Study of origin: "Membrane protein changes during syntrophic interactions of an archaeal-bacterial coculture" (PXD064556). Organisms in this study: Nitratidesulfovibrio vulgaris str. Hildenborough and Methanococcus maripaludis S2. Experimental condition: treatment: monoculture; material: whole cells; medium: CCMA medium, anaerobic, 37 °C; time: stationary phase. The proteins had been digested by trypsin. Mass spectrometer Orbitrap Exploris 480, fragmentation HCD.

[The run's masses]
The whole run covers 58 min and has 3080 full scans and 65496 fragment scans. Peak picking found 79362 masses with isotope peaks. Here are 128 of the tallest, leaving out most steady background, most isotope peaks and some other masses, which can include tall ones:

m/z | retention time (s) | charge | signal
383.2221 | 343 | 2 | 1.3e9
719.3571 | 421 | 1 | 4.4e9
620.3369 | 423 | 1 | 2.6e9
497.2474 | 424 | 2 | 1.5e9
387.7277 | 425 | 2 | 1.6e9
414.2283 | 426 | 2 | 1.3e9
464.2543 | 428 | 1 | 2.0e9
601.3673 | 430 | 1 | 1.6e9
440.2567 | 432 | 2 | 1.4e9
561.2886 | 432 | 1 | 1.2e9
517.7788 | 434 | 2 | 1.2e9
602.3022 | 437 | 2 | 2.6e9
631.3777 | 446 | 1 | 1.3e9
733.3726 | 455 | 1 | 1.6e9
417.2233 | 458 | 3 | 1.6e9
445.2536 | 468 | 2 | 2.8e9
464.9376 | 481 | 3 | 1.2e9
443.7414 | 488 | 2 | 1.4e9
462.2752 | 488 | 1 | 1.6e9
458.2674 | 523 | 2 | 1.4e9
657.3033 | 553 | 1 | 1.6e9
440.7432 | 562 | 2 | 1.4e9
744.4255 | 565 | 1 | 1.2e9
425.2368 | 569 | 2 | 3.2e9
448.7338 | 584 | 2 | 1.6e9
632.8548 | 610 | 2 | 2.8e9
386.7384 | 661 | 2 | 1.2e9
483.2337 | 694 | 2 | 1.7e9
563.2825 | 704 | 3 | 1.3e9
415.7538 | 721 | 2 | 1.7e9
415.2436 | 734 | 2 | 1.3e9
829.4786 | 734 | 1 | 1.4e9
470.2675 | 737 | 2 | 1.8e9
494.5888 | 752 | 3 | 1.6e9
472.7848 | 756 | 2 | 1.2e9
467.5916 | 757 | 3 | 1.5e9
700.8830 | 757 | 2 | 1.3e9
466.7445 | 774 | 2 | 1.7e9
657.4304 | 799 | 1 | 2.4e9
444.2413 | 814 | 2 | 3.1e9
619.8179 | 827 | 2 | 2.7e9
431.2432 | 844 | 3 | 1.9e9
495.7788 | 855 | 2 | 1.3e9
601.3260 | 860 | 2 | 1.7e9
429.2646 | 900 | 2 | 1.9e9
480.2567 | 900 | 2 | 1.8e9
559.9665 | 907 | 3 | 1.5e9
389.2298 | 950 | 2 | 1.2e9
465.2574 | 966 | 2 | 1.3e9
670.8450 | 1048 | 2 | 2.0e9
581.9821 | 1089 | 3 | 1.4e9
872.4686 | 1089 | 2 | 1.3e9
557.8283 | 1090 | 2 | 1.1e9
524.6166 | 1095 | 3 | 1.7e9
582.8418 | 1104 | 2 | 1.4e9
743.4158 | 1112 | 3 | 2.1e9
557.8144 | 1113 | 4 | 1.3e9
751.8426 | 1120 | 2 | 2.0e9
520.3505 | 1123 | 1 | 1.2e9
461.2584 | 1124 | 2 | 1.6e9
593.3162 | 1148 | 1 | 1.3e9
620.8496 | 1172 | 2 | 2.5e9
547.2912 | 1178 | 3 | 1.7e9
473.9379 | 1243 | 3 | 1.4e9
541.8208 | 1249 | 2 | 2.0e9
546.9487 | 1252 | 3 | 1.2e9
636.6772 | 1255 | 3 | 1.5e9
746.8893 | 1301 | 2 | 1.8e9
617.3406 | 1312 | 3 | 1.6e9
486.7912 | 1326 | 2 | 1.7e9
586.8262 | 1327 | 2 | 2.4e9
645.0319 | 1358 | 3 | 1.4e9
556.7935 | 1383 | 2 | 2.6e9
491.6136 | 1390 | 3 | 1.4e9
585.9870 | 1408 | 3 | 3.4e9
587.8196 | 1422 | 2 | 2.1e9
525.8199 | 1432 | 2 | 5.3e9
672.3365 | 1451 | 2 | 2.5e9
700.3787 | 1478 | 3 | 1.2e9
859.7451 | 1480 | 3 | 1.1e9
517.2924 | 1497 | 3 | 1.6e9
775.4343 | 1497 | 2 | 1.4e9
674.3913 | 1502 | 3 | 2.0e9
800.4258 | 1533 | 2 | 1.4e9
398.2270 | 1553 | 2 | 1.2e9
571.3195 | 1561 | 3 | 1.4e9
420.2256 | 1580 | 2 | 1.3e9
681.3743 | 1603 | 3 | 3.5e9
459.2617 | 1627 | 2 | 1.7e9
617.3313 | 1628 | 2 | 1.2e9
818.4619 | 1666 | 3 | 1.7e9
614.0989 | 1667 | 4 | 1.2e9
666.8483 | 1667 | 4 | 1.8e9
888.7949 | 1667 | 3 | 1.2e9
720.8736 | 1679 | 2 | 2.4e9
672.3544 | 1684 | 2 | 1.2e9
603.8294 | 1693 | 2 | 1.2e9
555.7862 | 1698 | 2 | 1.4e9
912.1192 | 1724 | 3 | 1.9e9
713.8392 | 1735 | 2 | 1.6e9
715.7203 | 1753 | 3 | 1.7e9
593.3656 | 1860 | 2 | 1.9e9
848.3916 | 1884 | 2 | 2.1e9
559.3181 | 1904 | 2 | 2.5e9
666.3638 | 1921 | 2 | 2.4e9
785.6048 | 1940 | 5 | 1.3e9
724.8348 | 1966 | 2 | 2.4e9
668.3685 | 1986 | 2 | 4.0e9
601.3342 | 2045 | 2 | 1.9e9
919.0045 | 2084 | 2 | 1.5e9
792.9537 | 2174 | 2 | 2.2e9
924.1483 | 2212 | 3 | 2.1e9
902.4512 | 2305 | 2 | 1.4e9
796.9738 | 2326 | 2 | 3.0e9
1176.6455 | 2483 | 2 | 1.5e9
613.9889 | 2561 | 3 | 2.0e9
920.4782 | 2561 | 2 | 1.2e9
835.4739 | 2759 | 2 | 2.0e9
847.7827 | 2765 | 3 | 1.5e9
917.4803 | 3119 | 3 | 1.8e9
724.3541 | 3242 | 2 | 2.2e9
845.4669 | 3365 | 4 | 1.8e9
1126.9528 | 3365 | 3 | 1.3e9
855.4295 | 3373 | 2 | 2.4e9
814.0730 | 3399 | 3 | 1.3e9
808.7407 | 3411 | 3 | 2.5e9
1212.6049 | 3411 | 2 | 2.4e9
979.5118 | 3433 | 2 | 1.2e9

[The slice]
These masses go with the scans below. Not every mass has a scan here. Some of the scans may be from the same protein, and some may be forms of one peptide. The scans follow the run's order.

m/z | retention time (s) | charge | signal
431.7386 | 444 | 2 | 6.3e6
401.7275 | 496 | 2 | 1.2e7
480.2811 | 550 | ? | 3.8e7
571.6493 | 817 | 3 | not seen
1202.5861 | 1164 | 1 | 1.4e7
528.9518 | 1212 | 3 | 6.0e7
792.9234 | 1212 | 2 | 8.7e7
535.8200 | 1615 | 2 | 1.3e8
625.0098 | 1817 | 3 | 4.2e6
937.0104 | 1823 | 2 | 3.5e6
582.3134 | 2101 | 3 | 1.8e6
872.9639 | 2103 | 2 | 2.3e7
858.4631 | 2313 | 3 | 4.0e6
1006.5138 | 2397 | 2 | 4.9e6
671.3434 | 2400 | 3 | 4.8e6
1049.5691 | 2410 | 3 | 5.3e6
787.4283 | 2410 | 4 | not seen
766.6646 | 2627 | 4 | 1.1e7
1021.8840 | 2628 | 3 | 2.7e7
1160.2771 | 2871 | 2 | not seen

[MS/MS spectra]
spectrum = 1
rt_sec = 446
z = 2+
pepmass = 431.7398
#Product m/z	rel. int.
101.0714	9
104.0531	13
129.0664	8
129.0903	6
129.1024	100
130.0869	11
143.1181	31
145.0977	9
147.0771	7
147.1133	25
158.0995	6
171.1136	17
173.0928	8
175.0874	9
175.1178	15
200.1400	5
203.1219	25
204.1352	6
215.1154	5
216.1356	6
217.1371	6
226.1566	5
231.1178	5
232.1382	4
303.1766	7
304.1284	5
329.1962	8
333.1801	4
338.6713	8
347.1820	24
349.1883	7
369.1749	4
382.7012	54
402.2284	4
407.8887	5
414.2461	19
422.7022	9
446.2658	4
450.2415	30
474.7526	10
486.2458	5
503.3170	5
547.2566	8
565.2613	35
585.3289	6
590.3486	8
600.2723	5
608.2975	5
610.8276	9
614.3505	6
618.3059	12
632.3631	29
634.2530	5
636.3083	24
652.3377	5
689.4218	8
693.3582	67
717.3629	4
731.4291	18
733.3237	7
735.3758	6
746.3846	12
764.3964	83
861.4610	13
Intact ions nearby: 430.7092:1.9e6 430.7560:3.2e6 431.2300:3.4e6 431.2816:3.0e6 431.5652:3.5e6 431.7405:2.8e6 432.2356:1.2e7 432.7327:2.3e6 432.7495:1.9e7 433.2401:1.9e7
Proposed peptide: unassigned

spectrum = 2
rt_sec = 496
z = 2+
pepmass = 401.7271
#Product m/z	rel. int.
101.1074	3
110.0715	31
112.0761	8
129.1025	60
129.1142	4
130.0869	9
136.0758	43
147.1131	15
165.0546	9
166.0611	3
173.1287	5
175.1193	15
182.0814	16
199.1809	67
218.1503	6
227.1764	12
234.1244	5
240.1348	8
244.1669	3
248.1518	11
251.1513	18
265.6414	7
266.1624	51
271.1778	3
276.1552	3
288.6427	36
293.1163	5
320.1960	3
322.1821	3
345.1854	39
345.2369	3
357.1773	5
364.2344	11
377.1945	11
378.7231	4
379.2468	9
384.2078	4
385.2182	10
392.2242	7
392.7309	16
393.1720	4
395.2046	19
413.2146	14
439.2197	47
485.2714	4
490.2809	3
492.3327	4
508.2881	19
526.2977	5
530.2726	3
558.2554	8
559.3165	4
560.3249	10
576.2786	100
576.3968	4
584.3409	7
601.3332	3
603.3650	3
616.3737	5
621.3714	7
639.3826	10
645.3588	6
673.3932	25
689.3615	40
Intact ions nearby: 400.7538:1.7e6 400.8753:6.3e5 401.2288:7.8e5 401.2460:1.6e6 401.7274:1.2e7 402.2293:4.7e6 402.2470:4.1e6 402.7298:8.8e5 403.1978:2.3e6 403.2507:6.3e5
Proposed peptide: no peptide assigned

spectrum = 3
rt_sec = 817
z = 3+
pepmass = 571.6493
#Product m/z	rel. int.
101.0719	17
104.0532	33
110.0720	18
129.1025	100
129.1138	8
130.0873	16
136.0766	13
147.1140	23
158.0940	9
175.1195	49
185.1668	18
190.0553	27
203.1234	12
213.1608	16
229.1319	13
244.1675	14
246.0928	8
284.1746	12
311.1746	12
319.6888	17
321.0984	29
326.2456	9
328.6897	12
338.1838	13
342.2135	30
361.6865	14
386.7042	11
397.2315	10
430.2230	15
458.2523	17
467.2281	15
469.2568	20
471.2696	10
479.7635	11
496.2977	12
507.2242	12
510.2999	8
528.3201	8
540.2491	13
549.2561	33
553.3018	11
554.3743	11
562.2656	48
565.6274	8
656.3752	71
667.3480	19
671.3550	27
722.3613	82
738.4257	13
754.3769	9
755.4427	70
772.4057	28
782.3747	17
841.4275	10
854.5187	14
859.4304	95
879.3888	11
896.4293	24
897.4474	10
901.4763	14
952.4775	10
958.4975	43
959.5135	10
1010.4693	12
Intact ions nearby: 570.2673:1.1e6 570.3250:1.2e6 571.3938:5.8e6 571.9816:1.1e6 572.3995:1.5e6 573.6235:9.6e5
Proposed peptide: KNIATQVVSTTTGQHK, 99%
Protein: DJ-1/PfpI domain-containing protein (MMP0559, Q6LZR5)
What each peak is:
y1-H2O+	129.1025
y8+	859.4304
b6+	656.3752
b7+	755.4427
y9+	958.4975
y7+	772.4057
y6+	671.3550
y1+	147.1140
y4+	469.2568
Imm-H	110.0720
Imm-Q	101.0719
b6-H2O++	319.6888
y1-NH3+	130.0873
y8++	430.2230
b8+	854.5187
b7-NH3+	738.4257
y2+	284.1746
b6++	328.6897
y7++	386.7042
y9++	479.7635
b9++	471.2696
y8-H2O+	841.4275
y7-H2O+	754.3769
b5+	528.3201
b5-H2O+	510.2999

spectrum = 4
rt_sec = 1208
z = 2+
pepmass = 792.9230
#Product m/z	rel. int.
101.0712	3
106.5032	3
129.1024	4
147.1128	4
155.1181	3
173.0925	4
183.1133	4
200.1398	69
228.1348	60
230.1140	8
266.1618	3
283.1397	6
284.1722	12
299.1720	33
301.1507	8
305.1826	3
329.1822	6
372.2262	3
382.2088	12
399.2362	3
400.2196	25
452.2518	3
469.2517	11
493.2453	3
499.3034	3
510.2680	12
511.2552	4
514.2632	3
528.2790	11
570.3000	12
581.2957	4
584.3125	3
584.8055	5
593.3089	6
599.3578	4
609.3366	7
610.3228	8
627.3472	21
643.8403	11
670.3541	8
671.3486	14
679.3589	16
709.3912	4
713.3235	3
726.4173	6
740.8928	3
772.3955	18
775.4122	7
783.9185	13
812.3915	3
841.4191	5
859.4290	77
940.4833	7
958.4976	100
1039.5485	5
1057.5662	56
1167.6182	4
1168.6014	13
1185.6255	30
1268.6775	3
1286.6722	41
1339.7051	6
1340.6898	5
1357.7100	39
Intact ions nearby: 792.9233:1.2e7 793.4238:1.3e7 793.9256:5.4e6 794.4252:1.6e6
Against scan 3, the neutral mass is about 128.09 Da lighter. The peaks in common include that scan's y1+, y2+, y4+, y6+, y7+, y8+ and y9+. Shifted by that mass: that scan's b5+ to 400.2196 (b4+ here), b6+ to 528.2790 (b5+ here), b7+ to 627.3472 (b6+ here), b8+ to 726.4173 (b7+ here).
Proposed peptide: NIATQVVSTTTGQHK, 99%
Protein: DJ-1/PfpI domain-containing protein (MMP0559, Q6LZR5)
What each peak is:
y9+	958.4976
y8+	859.4290
a2+	200.1398
b2+	228.1348
y10+	1057.5662
y12+	1286.6722
y13+	1357.7100
b3+	299.1720
y11+	1185.6255
b4+	400.2196
b6+	627.3472
y7+	772.3955
y13++	679.3589
y6+	671.3486
y11-NH3+	1168.6014
parent-H2O++	783.9185
b5-H2O+	510.2680
b4-H2O+	382.2088
y2+	284.1722
y5+	570.3000
b5+	528.2790
y12++	643.8403
y4+	469.2517
ATQ internal	301.1507
TQ internal	230.1140
y13-H2O++	670.3541
b6-NH3+	610.3228
y9-H2O+	940.4833
b6-H2O+	609.3366
ATQ-H2O internal	283.1397
b7+	726.4173
TQV internal	329.1822
y13-H2O+	1339.7051
y13-NH3+	1340.6898
y8-H2O+	841.4191
y10-H2O+	1039.5485
y11-NH3++	584.8055
y1-H2O+	129.1024
b7-NH3+	709.3912
AT internal	173.0925
y1+	147.1128
y11-H2O+	1167.6182
b5-NH3+	511.2552
y2-H2O+	266.1618
a4+	372.2262
Imm-Q	101.0712
y11-H2O++	584.3125

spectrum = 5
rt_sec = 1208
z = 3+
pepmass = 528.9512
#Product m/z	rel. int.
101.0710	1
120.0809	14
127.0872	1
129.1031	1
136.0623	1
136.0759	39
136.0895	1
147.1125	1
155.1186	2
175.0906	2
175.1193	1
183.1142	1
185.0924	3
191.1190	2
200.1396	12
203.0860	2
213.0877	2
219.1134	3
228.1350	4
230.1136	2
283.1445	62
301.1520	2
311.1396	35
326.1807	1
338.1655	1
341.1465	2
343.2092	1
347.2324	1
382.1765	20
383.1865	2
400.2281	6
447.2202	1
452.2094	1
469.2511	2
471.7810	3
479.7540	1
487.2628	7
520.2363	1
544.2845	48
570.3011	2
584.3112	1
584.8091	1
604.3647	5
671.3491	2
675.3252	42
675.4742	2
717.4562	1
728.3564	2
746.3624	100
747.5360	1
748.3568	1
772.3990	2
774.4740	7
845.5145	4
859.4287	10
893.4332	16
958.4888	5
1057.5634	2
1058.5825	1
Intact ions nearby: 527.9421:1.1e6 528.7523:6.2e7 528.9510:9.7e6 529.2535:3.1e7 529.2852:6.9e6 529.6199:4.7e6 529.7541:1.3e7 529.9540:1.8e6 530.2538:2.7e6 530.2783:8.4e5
Same neutral mass as scan 4, in a different charge state and at about the same time. Shared peaks include that scan's y1+, y4+, y5+, y6+, y7+, y8+, y9+ and y10+.
Proposed peptide: NIATQVVSTTTGQHK, 90%
Protein: DJ-1/PfpI domain-containing protein (MMP0559, Q6LZR5)
What each peak is:
a2+	200.1396
y8+	859.4287
y9+	958.4888
b2+	228.1350
b4-NH3+	383.1865
y10+	1057.5634
y6+	671.3491
y7+	772.3990
y5+	570.3011
y4+	469.2511
y1-H2O+	129.1031
y11-NH3++	584.8091
y9++	479.7540
Imm-Q	101.0710
y11-H2O++	584.3112
y1+	147.1125
Looks chimeric with: YFAMGSGPAR [z=2] - y1+ 175.1193, b2+ 311.1396, y3+ 343.2092, b3+ 382.1765, y4+ 400.2281, y5+ 487.2628, y6+ 544.2845, y7+ 675.3252, y8+ 746.3624, y9+ 893.4332

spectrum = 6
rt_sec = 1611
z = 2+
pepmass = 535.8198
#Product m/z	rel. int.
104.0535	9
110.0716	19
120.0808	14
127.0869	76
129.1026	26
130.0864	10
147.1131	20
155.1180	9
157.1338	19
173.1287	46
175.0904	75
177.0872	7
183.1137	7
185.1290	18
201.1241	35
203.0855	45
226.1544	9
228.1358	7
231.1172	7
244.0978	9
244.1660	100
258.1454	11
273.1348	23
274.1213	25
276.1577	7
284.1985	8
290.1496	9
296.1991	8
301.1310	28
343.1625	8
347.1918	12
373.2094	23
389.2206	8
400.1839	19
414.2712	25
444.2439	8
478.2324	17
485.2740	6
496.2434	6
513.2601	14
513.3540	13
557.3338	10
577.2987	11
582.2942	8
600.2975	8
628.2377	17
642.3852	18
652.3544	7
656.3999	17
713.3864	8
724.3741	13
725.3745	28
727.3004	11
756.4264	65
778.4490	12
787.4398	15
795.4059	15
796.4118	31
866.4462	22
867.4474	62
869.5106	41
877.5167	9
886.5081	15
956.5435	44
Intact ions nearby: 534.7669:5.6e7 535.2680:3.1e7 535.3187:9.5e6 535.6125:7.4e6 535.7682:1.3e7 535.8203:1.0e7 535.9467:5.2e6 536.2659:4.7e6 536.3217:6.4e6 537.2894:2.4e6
Proposed peptide: AIVMVIAPEK, 90%; or LSINEVGIPK with an M+1 precursor, 5%
Protein: DJ-1/PfpI domain-containing protein (MMP0559, Q6LZR5)
What each peak is, taking the likeliest candidate:
y1-H2O+	129.1026
y3+	373.2094
y1+	147.1131
a2+	157.1338
b2+	185.1290
y6+	656.3999
y8+	886.5081
y7+	787.4398
y2-H2O+	258.1454
y1-NH3+	130.0864
y5+	557.3338
Imm-M	104.0535
y4+	444.2439
b3+	284.1985
y2+	276.1577
Looks chimeric with: AMAAFVMAEK [z=2] - b2+ 203.0855, b3+ 274.1213, y3+ 347.1918, y4+ 478.2324, y5+ 577.2987, y6+ 724.3741, y7+ 795.4059, y8+ 866.4462

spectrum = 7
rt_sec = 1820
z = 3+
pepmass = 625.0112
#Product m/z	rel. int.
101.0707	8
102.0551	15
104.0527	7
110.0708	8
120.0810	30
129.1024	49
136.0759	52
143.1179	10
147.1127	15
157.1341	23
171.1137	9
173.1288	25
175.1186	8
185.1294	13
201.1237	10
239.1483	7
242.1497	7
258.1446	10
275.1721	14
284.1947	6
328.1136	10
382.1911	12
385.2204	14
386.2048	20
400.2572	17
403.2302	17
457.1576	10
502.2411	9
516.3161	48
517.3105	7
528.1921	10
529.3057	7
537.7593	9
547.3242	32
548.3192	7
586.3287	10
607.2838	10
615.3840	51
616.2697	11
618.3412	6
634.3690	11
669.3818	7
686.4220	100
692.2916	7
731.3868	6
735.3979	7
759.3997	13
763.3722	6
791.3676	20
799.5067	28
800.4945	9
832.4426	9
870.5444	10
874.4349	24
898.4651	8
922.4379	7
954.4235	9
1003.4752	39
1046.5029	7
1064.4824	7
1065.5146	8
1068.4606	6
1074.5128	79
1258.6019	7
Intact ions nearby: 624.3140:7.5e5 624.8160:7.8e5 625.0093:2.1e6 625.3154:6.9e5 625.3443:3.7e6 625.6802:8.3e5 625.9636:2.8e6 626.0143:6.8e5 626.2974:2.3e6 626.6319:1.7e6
Proposed peptide: KATVFPDDEAIAVLQQK, 99%
Protein: DJ-1/PfpI domain-containing protein (MMP0559, Q6LZR5)
What each peak is:
y6+	686.4220
b10+	1074.5128
y5+	615.3840
y1-H2O+	129.1024
y4+	516.3161
b9+	1003.4752
b5+	547.3242
Imm-F	120.0810
y7+	799.5067
TV-CO internal	173.1288
b8+	874.4349
AI-CO internal	157.1341
y3-NH3+	386.2048
b4+	400.2572
y3+	403.2302
y1+	147.1127
Imm-E	102.0551
y3-H2O+	385.2204
y2+	275.1721
AI internal	185.1294
b7+	759.3997
PDDE internal	457.1576
TV internal	201.1237
AV-CO internal	143.1179
PDD internal	328.1136
PDDEA internal	528.1921
y2-NH3+	258.1446
y8+	870.5444
b10++	537.7593
b9++	502.2411
AV internal	171.1137
Imm-Q	101.0707
LQ internal	242.1497

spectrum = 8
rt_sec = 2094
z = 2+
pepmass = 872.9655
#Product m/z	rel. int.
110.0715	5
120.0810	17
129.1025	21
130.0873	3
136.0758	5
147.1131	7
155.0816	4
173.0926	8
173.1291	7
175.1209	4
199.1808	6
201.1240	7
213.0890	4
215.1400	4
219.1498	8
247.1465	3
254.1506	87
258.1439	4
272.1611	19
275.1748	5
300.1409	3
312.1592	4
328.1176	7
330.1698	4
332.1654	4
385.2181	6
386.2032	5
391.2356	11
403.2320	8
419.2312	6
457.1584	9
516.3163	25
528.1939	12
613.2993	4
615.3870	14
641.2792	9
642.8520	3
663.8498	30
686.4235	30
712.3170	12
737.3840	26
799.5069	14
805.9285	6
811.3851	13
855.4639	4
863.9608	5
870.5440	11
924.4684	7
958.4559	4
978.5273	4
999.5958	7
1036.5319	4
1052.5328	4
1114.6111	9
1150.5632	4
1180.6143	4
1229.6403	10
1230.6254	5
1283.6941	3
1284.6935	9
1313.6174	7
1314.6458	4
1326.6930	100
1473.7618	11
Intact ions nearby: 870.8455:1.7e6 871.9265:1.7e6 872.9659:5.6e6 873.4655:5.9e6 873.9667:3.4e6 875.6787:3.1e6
Relative to scan 7, this peptide measures about 128.10 Da lighter. The peaks in common include that scan's y1+, y2+, y3+, y4+, y5+, y6+, y7+ and y8+. Shifted by that mass: scan 7's b4+ to 272.1611 (b3+ here), b5+ to 419.2312 (b4+ here).
Proposed peptide: ATVFPDDEAIAVLQQK, 99%
Protein: DJ-1/PfpI domain-containing protein (MMP0559, Q6LZR5)
What each peak is:
y12+	1326.6930
b3-H2O+	254.1506
y6+	686.4235
y12++	663.8498
y13++	737.3840
y4+	516.3163
y1-H2O+	129.1025
b3+	272.1611
Imm-F	120.0810
y5+	615.3870
y7+	799.5069
PDDEA internal	528.1939
y8+	870.5440
y13+	1473.7618
a4+	391.2356
y11+	1229.6403
PDDEAI internal	641.2792
y10+	1114.6111
PDDE internal	457.1584
b2+	173.0926
VF-CO internal	219.1498
y3+	403.2320
TV-CO internal	173.1291
TV internal	201.1240
PDD internal	328.1176
y1+	147.1131
y9+	999.5958
b4+	419.2312
y3-H2O+	385.2181
y3-NH3+	386.2032
parent-H2O++	863.9608
y2+	275.1748
y2-NH3+	258.1439
b2-H2O+	155.0816
PD internal	213.0890
b6-H2O+	613.2993
y1-NH3+	130.0873
VF internal	247.1465

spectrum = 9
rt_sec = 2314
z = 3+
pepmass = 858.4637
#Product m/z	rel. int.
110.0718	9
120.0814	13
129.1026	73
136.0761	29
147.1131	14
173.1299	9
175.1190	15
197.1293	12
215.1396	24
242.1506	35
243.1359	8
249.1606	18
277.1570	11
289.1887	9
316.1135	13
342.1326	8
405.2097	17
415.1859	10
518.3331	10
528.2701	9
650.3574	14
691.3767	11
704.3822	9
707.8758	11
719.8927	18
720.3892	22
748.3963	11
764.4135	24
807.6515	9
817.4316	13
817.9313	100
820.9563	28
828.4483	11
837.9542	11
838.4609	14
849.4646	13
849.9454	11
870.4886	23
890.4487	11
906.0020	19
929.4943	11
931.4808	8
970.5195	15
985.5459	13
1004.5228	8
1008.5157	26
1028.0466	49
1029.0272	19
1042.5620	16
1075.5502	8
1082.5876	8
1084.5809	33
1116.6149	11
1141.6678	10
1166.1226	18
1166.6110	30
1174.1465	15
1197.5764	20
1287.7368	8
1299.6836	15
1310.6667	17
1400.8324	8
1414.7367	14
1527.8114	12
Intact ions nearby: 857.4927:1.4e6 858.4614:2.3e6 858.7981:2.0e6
Proposed peptide: GAIYLDEAVILDGTVITGRNPDAAK with an M+1 precursor, 99%
Protein: DJ-1/PfpI domain-containing protein (MMP0559, Q6LZR5)
What each peak is:
y1-H2O+	129.1026
y20++	1028.0466
b3+	242.1506
y21++	1084.5809
Imm-Y	136.0761
y16++	820.9563
y15++	764.4135
y17++	870.4886
y18++	906.0020
y22++	1166.1226
b4+	405.2097
y10+	1042.5620
y13+	1299.6836
y19++	970.5195
y14+	1414.7367
y1+	147.1131
y13++	650.3574
DEA internal	316.1135
y15+	1527.8114
y14++	707.8758
y9+	929.4943
y8+	828.4483
DEAV internal	415.1859
y3+	289.1887

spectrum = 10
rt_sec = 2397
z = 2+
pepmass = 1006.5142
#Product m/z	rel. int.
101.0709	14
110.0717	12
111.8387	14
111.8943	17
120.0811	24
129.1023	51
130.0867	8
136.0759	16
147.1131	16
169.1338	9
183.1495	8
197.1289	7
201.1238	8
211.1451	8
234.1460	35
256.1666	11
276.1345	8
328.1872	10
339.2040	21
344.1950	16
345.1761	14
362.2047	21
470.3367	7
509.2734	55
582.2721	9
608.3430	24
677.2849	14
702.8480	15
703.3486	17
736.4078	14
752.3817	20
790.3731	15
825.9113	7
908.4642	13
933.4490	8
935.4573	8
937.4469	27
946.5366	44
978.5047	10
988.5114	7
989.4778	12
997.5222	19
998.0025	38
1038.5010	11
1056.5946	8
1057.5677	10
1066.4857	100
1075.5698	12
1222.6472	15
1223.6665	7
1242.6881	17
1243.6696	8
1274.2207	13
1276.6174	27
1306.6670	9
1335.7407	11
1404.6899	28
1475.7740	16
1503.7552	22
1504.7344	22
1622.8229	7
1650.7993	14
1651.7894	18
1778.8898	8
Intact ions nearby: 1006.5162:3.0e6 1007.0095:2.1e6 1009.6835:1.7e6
Proposed peptide: FRDEELFEPLQVFQSK, 99%
Protein: DJ-1/PfpI domain-containing protein (MMP0559, Q6LZR5)
What each peak is:
b8+	1066.4857
y4+	509.2734
y1-H2O+	129.1023
y8+	946.5366
parent-NH3++	998.0025
y2+	234.1460
b11+	1404.6899
b7+	937.4469
b10+	1276.6174
Imm-F	120.0811
y5+	608.3430
b12+	1503.7552
PLQ internal	339.2040
y3+	362.2047
b12++	752.3817
parent-H2O++	997.5222
b13+ M+1	1651.7894
b11++ M+1	703.3486
y3-H2O+	344.1950
y1+	147.1131
b6+	790.3731
y10+	1222.6472
b11++	702.8480
b5+	677.2849
b13+	1650.7993
y6+	736.4078
y3-NH3+	345.1761
Imm-Q	101.0709
y9+	1075.5698
y11+	1335.7407
y9-H2O+	1057.5677
b9++	582.2721
b14+	1778.8898
PL-CO internal	183.1495
PL internal	211.1451
FQ internal	276.1345
b15++	933.4490
y1-NH3+	130.0867
a13+	1622.8229
b13++	825.9113

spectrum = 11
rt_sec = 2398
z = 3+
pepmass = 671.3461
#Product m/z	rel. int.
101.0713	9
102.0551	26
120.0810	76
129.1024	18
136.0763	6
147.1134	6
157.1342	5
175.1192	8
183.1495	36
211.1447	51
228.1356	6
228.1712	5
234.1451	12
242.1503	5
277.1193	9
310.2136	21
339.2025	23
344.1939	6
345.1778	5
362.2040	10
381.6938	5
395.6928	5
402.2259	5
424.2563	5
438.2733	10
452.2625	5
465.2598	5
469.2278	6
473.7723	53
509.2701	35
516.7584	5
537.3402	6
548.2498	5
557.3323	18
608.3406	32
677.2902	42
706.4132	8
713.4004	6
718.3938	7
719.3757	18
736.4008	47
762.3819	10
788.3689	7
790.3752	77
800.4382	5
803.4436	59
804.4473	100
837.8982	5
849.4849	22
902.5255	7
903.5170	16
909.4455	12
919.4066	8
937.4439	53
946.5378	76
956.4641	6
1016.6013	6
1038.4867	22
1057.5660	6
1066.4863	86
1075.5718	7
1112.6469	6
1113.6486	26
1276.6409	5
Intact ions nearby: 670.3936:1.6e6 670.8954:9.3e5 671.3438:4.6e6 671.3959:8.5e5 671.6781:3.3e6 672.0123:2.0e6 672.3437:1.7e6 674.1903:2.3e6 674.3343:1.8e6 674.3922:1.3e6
Same neutral mass as scan 10, in a different charge state and at about the same time. The peaks in common include scan 10's y1+, y2+, y3+, y4+, y5+, y6+, y8+ and y9+.
Proposed peptide: FRDEELFEPLQVFQSK, 99%
Protein: DJ-1/PfpI domain-containing protein (MMP0559, Q6LZR5)
What each peak is:
b8+	1066.4863
b6+	790.3752
Imm-F	120.0810
y8+	946.5378
b7+	937.4439
y8++	473.7723
PL internal	211.1447
y6+	736.4008
b5+	677.2902
PL-CO internal	183.1495
y4+	509.2701
y5+	608.3406
Imm-E	102.0551
PLQ internal	339.2025
a8+	1038.4867
y7+	849.4849
y6-NH3+	719.3757
y1-H2O+	129.1024
a7+	909.4455
y2+	234.1451
a6+	762.3819
y3+	362.2040
FE internal	277.1193
Imm-Q	101.0713
y9+	1075.5718
y6-H2O+	718.3938
y1+	147.1134
PLQVFQ internal	713.4004
y9-H2O+	1057.5660
y3-H2O+	344.1939
b7++	469.2278
y3-NH3+	345.1778
b6++	395.6928
b4+	548.2498
LQ internal	242.1503
y8-NH3++	465.2598
Looks chimeric with: GGIPLVPVFAVDR [z=2] - y1+ 175.1192, b3+ 228.1356, b5+ 438.2733, b6+ 537.3402, y7+ 803.4436, y10+ 1112.6469

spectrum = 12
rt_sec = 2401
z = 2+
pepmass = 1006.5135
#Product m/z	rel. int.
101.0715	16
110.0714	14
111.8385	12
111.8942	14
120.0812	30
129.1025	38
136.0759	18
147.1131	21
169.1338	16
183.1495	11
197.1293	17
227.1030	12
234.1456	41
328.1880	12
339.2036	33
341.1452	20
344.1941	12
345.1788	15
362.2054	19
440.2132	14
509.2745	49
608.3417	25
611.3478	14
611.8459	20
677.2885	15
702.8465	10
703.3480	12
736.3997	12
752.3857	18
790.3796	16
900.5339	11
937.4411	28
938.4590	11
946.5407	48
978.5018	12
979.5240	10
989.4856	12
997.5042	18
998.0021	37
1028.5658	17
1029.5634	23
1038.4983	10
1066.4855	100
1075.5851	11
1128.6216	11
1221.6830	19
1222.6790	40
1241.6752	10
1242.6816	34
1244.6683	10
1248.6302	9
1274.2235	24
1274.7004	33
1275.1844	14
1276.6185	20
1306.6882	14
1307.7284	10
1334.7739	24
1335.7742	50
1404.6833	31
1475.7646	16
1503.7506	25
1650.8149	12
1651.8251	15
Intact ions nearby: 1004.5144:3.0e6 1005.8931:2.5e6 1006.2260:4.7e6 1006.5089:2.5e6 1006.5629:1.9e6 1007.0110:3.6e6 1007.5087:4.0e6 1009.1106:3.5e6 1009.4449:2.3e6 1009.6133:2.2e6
The same precursor as scan 10 and at about the same time. Shared peaks include scan 10's y1+, y2+, y3+, y4+, y5+, y6+, y8+ and y9+.
Proposed peptide: FRDEELFEPLQVFQSK, 99%
Protein: DJ-1/PfpI domain-containing protein (MMP0559, Q6LZR5)
What each peak is:
b8+	1066.4855
y4+	509.2745
y8+	946.5407
y2+	234.1456
y1-H2O+	129.1025
parent-NH3++	998.0021
PLQ internal	339.2036
b11+	1404.6833
Imm-F	120.0812
b7+	937.4411
b12+	1503.7506
y5+	608.3417
y1+	147.1131
b10+	1276.6185
y3+	362.2054
parent-H2O++	997.5042
b12++	752.3857
b6+	790.3796
a12+	1475.7646
Imm-Q	101.0715
y3-NH3+	345.1788
b13+ M+1	1651.8251
b5+	677.2885
EP internal	227.1030
b13+	1650.8149
b11++ M+1	703.3480
y3-H2O+	344.1941
y6+	736.3997
y9+	1075.5851
b11++	702.8465
a8+	1038.4983
a10+	1248.6302

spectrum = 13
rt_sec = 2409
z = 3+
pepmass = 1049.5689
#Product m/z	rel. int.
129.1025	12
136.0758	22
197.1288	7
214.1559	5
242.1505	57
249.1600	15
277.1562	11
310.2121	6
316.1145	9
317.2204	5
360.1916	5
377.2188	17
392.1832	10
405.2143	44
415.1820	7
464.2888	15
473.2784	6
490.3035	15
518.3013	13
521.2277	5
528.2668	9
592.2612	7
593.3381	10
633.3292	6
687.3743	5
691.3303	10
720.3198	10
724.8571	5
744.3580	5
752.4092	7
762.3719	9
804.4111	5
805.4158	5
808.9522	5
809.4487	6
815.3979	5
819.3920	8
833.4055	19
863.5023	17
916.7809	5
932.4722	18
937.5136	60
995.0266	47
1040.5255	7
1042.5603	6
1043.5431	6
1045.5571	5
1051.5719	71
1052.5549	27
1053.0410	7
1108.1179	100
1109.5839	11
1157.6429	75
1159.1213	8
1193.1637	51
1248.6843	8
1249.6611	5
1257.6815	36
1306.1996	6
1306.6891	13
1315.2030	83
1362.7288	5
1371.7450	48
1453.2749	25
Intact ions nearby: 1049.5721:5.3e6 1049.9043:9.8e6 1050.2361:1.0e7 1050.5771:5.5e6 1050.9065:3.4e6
Proposed peptide: GAIYLDEAVILDGTVITGRNPDAAKEFGLK, 99%
Protein: DJ-1/PfpI domain-containing protein (MMP0559, Q6LZR5)
What each peak is:
y21++	1108.1179
y25++	1315.2030
y22++	1157.6429
y20++	1051.5719
y18++	937.5136
b3+	242.1505
y23++	1193.1637
y26++	1371.7450
y19++	995.0266
b4+	405.2143
y24++	1257.6815
y27++	1453.2749
Imm-Y	136.0758
b8+	833.4055
b9+	932.4722
a4+	377.2188
y8+	863.5023
y4+	464.2888
IY-CO internal	249.1600
a5+	490.3035
b5+	518.3013
y25-NH3++	1306.6891
y1-H2O+	129.1025
IY internal	277.1562
YLD internal	392.1832
y5+	593.3381
DEA internal	316.1145
b7+	762.3719
y24-H2O++	1248.6843
y14++	752.4092
DEAV internal	415.1820
b6+	633.3292
y25-H2O++	1306.1996
y15++ M+1	809.4487
y20-H2O++	1042.5603
YLDE internal	521.2277
y3+	317.2204
a8+	805.4158
y15++	808.9522
b7-H2O+	744.3580
y26-H2O++	1362.7288
b8-H2O+	815.3979
b10+	1045.5571
a3+	214.1559

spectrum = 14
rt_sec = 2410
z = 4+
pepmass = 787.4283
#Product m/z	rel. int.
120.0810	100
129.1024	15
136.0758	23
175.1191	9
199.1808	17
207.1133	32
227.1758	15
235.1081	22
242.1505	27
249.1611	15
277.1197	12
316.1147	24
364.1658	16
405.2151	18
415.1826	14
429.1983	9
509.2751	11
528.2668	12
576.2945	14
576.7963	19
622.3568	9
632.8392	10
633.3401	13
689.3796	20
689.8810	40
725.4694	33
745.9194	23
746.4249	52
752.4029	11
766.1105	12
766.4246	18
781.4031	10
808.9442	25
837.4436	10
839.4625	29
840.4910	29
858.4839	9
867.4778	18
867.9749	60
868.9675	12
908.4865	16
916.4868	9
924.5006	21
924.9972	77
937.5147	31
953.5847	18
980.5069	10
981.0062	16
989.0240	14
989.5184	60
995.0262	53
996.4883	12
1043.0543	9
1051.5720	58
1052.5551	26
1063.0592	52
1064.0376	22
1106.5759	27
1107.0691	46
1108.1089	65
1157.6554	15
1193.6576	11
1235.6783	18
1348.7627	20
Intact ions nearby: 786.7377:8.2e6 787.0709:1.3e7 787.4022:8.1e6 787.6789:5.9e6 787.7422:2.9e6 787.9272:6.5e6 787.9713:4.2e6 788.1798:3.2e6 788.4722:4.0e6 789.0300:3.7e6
Same neutral mass as scan 13, at another charge and at about the same time. The peaks in common include scan 13's b4+, y14++, y15++, y18++, y19++, y20++, y21++ and y22++.
Proposed peptide: GAIYLDEAVILDGTVITGRNPDAAKEFGLK, 90%
Protein: DJ-1/PfpI domain-containing protein (MMP0559, Q6LZR5)
What each peak is:
Imm-F	120.0810
y21++	1108.1089
y20++	1051.5720
y19++	995.0262
y18++	937.5147
b3+	242.1505
y15++	808.9442
DEA internal	316.1147
Imm-Y	136.0758
b4+	405.2151
y1-H2O+	129.1024
y22++	1157.6554
DEAV internal	415.1826
y14++	752.4029
y16++	858.4839
LDEA internal	429.1983
y20-NH3++	1043.0543

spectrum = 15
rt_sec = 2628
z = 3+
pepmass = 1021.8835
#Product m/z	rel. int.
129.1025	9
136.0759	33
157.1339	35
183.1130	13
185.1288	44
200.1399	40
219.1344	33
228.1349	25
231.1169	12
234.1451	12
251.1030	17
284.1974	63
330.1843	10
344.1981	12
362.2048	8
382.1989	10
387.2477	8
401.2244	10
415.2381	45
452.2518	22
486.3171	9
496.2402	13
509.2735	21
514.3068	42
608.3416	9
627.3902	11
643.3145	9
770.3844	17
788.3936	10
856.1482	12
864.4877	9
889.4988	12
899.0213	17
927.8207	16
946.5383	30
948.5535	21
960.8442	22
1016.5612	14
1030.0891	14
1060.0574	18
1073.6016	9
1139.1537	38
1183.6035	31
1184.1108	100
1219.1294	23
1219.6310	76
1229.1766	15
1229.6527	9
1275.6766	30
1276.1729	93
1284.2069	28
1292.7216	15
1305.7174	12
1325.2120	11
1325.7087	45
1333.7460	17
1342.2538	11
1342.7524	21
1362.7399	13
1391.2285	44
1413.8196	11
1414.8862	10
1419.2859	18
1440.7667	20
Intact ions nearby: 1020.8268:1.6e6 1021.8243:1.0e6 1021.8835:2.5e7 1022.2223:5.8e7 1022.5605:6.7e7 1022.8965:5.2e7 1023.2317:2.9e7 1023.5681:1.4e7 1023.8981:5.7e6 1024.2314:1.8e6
Relative to scan 11, the neutral mass is about 1051.61 Da heavier. Recurring here: that scan's y2+, y3+, y4+, y5+ and y8+.
Proposed peptide: AIVMVIAPEKFRDEELFEPLQVFQSK, 90%
Protein: DJ-1/PfpI domain-containing protein (MMP0559, Q6LZR5)
What each peak is:
b3+	284.1974
b4+	415.2381
b2+	185.1288
b5+	514.3068
a2+	157.1339
y19++	1183.6035
y8+	946.5383
y21++	1275.6766
y20++	1219.1294
y4+	509.2735
y2+	234.1451
IVM internal	344.1981
y22++	1325.2120
b6+	627.3902
VMV internal	330.1843
y5+	608.3416
y1-H2O+	129.1025
y3+	362.2048

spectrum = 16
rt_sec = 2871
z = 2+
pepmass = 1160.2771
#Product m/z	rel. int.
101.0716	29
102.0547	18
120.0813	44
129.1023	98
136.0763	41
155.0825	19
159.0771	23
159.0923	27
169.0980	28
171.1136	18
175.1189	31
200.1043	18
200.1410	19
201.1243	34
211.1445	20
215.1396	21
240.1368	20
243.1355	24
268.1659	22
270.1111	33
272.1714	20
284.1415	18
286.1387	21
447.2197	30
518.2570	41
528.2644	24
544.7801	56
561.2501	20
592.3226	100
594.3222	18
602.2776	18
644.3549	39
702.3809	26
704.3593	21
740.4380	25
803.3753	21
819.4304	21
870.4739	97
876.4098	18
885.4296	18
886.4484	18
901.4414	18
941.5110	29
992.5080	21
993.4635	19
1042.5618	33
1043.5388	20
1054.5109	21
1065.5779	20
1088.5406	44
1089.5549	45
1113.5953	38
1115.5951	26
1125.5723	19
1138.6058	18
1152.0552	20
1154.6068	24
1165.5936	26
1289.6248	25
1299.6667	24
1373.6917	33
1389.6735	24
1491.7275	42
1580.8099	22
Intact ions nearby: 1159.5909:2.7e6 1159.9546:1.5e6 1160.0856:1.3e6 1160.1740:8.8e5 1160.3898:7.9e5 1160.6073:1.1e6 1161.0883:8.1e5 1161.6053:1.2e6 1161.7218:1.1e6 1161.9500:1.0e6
Proposed peptide: no peptide assigned

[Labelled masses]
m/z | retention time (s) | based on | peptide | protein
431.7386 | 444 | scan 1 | no label | -
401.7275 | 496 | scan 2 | no label | -
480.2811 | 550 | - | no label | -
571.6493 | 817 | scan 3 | KNIATQVVSTTTGQHK | DJ-1/PfpI domain-containing protein (Q6LZR5)
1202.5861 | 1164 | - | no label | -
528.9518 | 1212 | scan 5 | NIATQVVSTTTGQHK | DJ-1/PfpI domain-containing protein (Q6LZR5)
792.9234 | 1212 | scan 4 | NIATQVVSTTTGQHK | DJ-1/PfpI domain-containing protein (Q6LZR5)
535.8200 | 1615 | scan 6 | AIVMVIAPEK | DJ-1/PfpI domain-containing protein (Q6LZR5)
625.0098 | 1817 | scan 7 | KATVFPDDEAIAVLQQK | DJ-1/PfpI domain-containing protein (Q6LZR5)
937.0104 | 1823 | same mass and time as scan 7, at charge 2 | KATVFPDDEAIAVLQQK | DJ-1/PfpI domain-containing protein (Q6LZR5)
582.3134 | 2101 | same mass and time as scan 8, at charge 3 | ATVFPDDEAIAVLQQK | DJ-1/PfpI domain-containing protein (Q6LZR5)
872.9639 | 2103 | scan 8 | ATVFPDDEAIAVLQQK | DJ-1/PfpI domain-containing protein (Q6LZR5)
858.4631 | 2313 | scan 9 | GAIYLDEAVILDGTVITGRNPDAAK with an M+1 precursor | DJ-1/PfpI domain-containing protein (Q6LZR5)
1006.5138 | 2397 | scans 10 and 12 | FRDEELFEPLQVFQSK | DJ-1/PfpI domain-containing protein (Q6LZR5)
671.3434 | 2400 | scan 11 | FRDEELFEPLQVFQSK | DJ-1/PfpI domain-containing protein (Q6LZR5)
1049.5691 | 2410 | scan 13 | GAIYLDEAVILDGTVITGRNPDAAKEFGLK | DJ-1/PfpI domain-containing protein (Q6LZR5)
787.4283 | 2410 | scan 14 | GAIYLDEAVILDGTVITGRNPDAAKEFGLK | DJ-1/PfpI domain-containing protein (Q6LZR5)
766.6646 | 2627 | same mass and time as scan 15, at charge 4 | AIVMVIAPEKFRDEELFEPLQVFQSK | DJ-1/PfpI domain-containing protein (Q6LZR5)
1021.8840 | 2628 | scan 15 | AIVMVIAPEKFRDEELFEPLQVFQSK | DJ-1/PfpI domain-containing protein (Q6LZR5)
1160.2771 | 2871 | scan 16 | no label | -

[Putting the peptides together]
- Scans 3, 4, 5, 6, 7, 8, 9, 10, 11, 12, 13, 14 and 15: 9 peptides of DJ-1/PfpI domain-containing protein (MMP0559, Q6LZR5). These scans cover residues 3-43 and 119-165 of its 172 residues.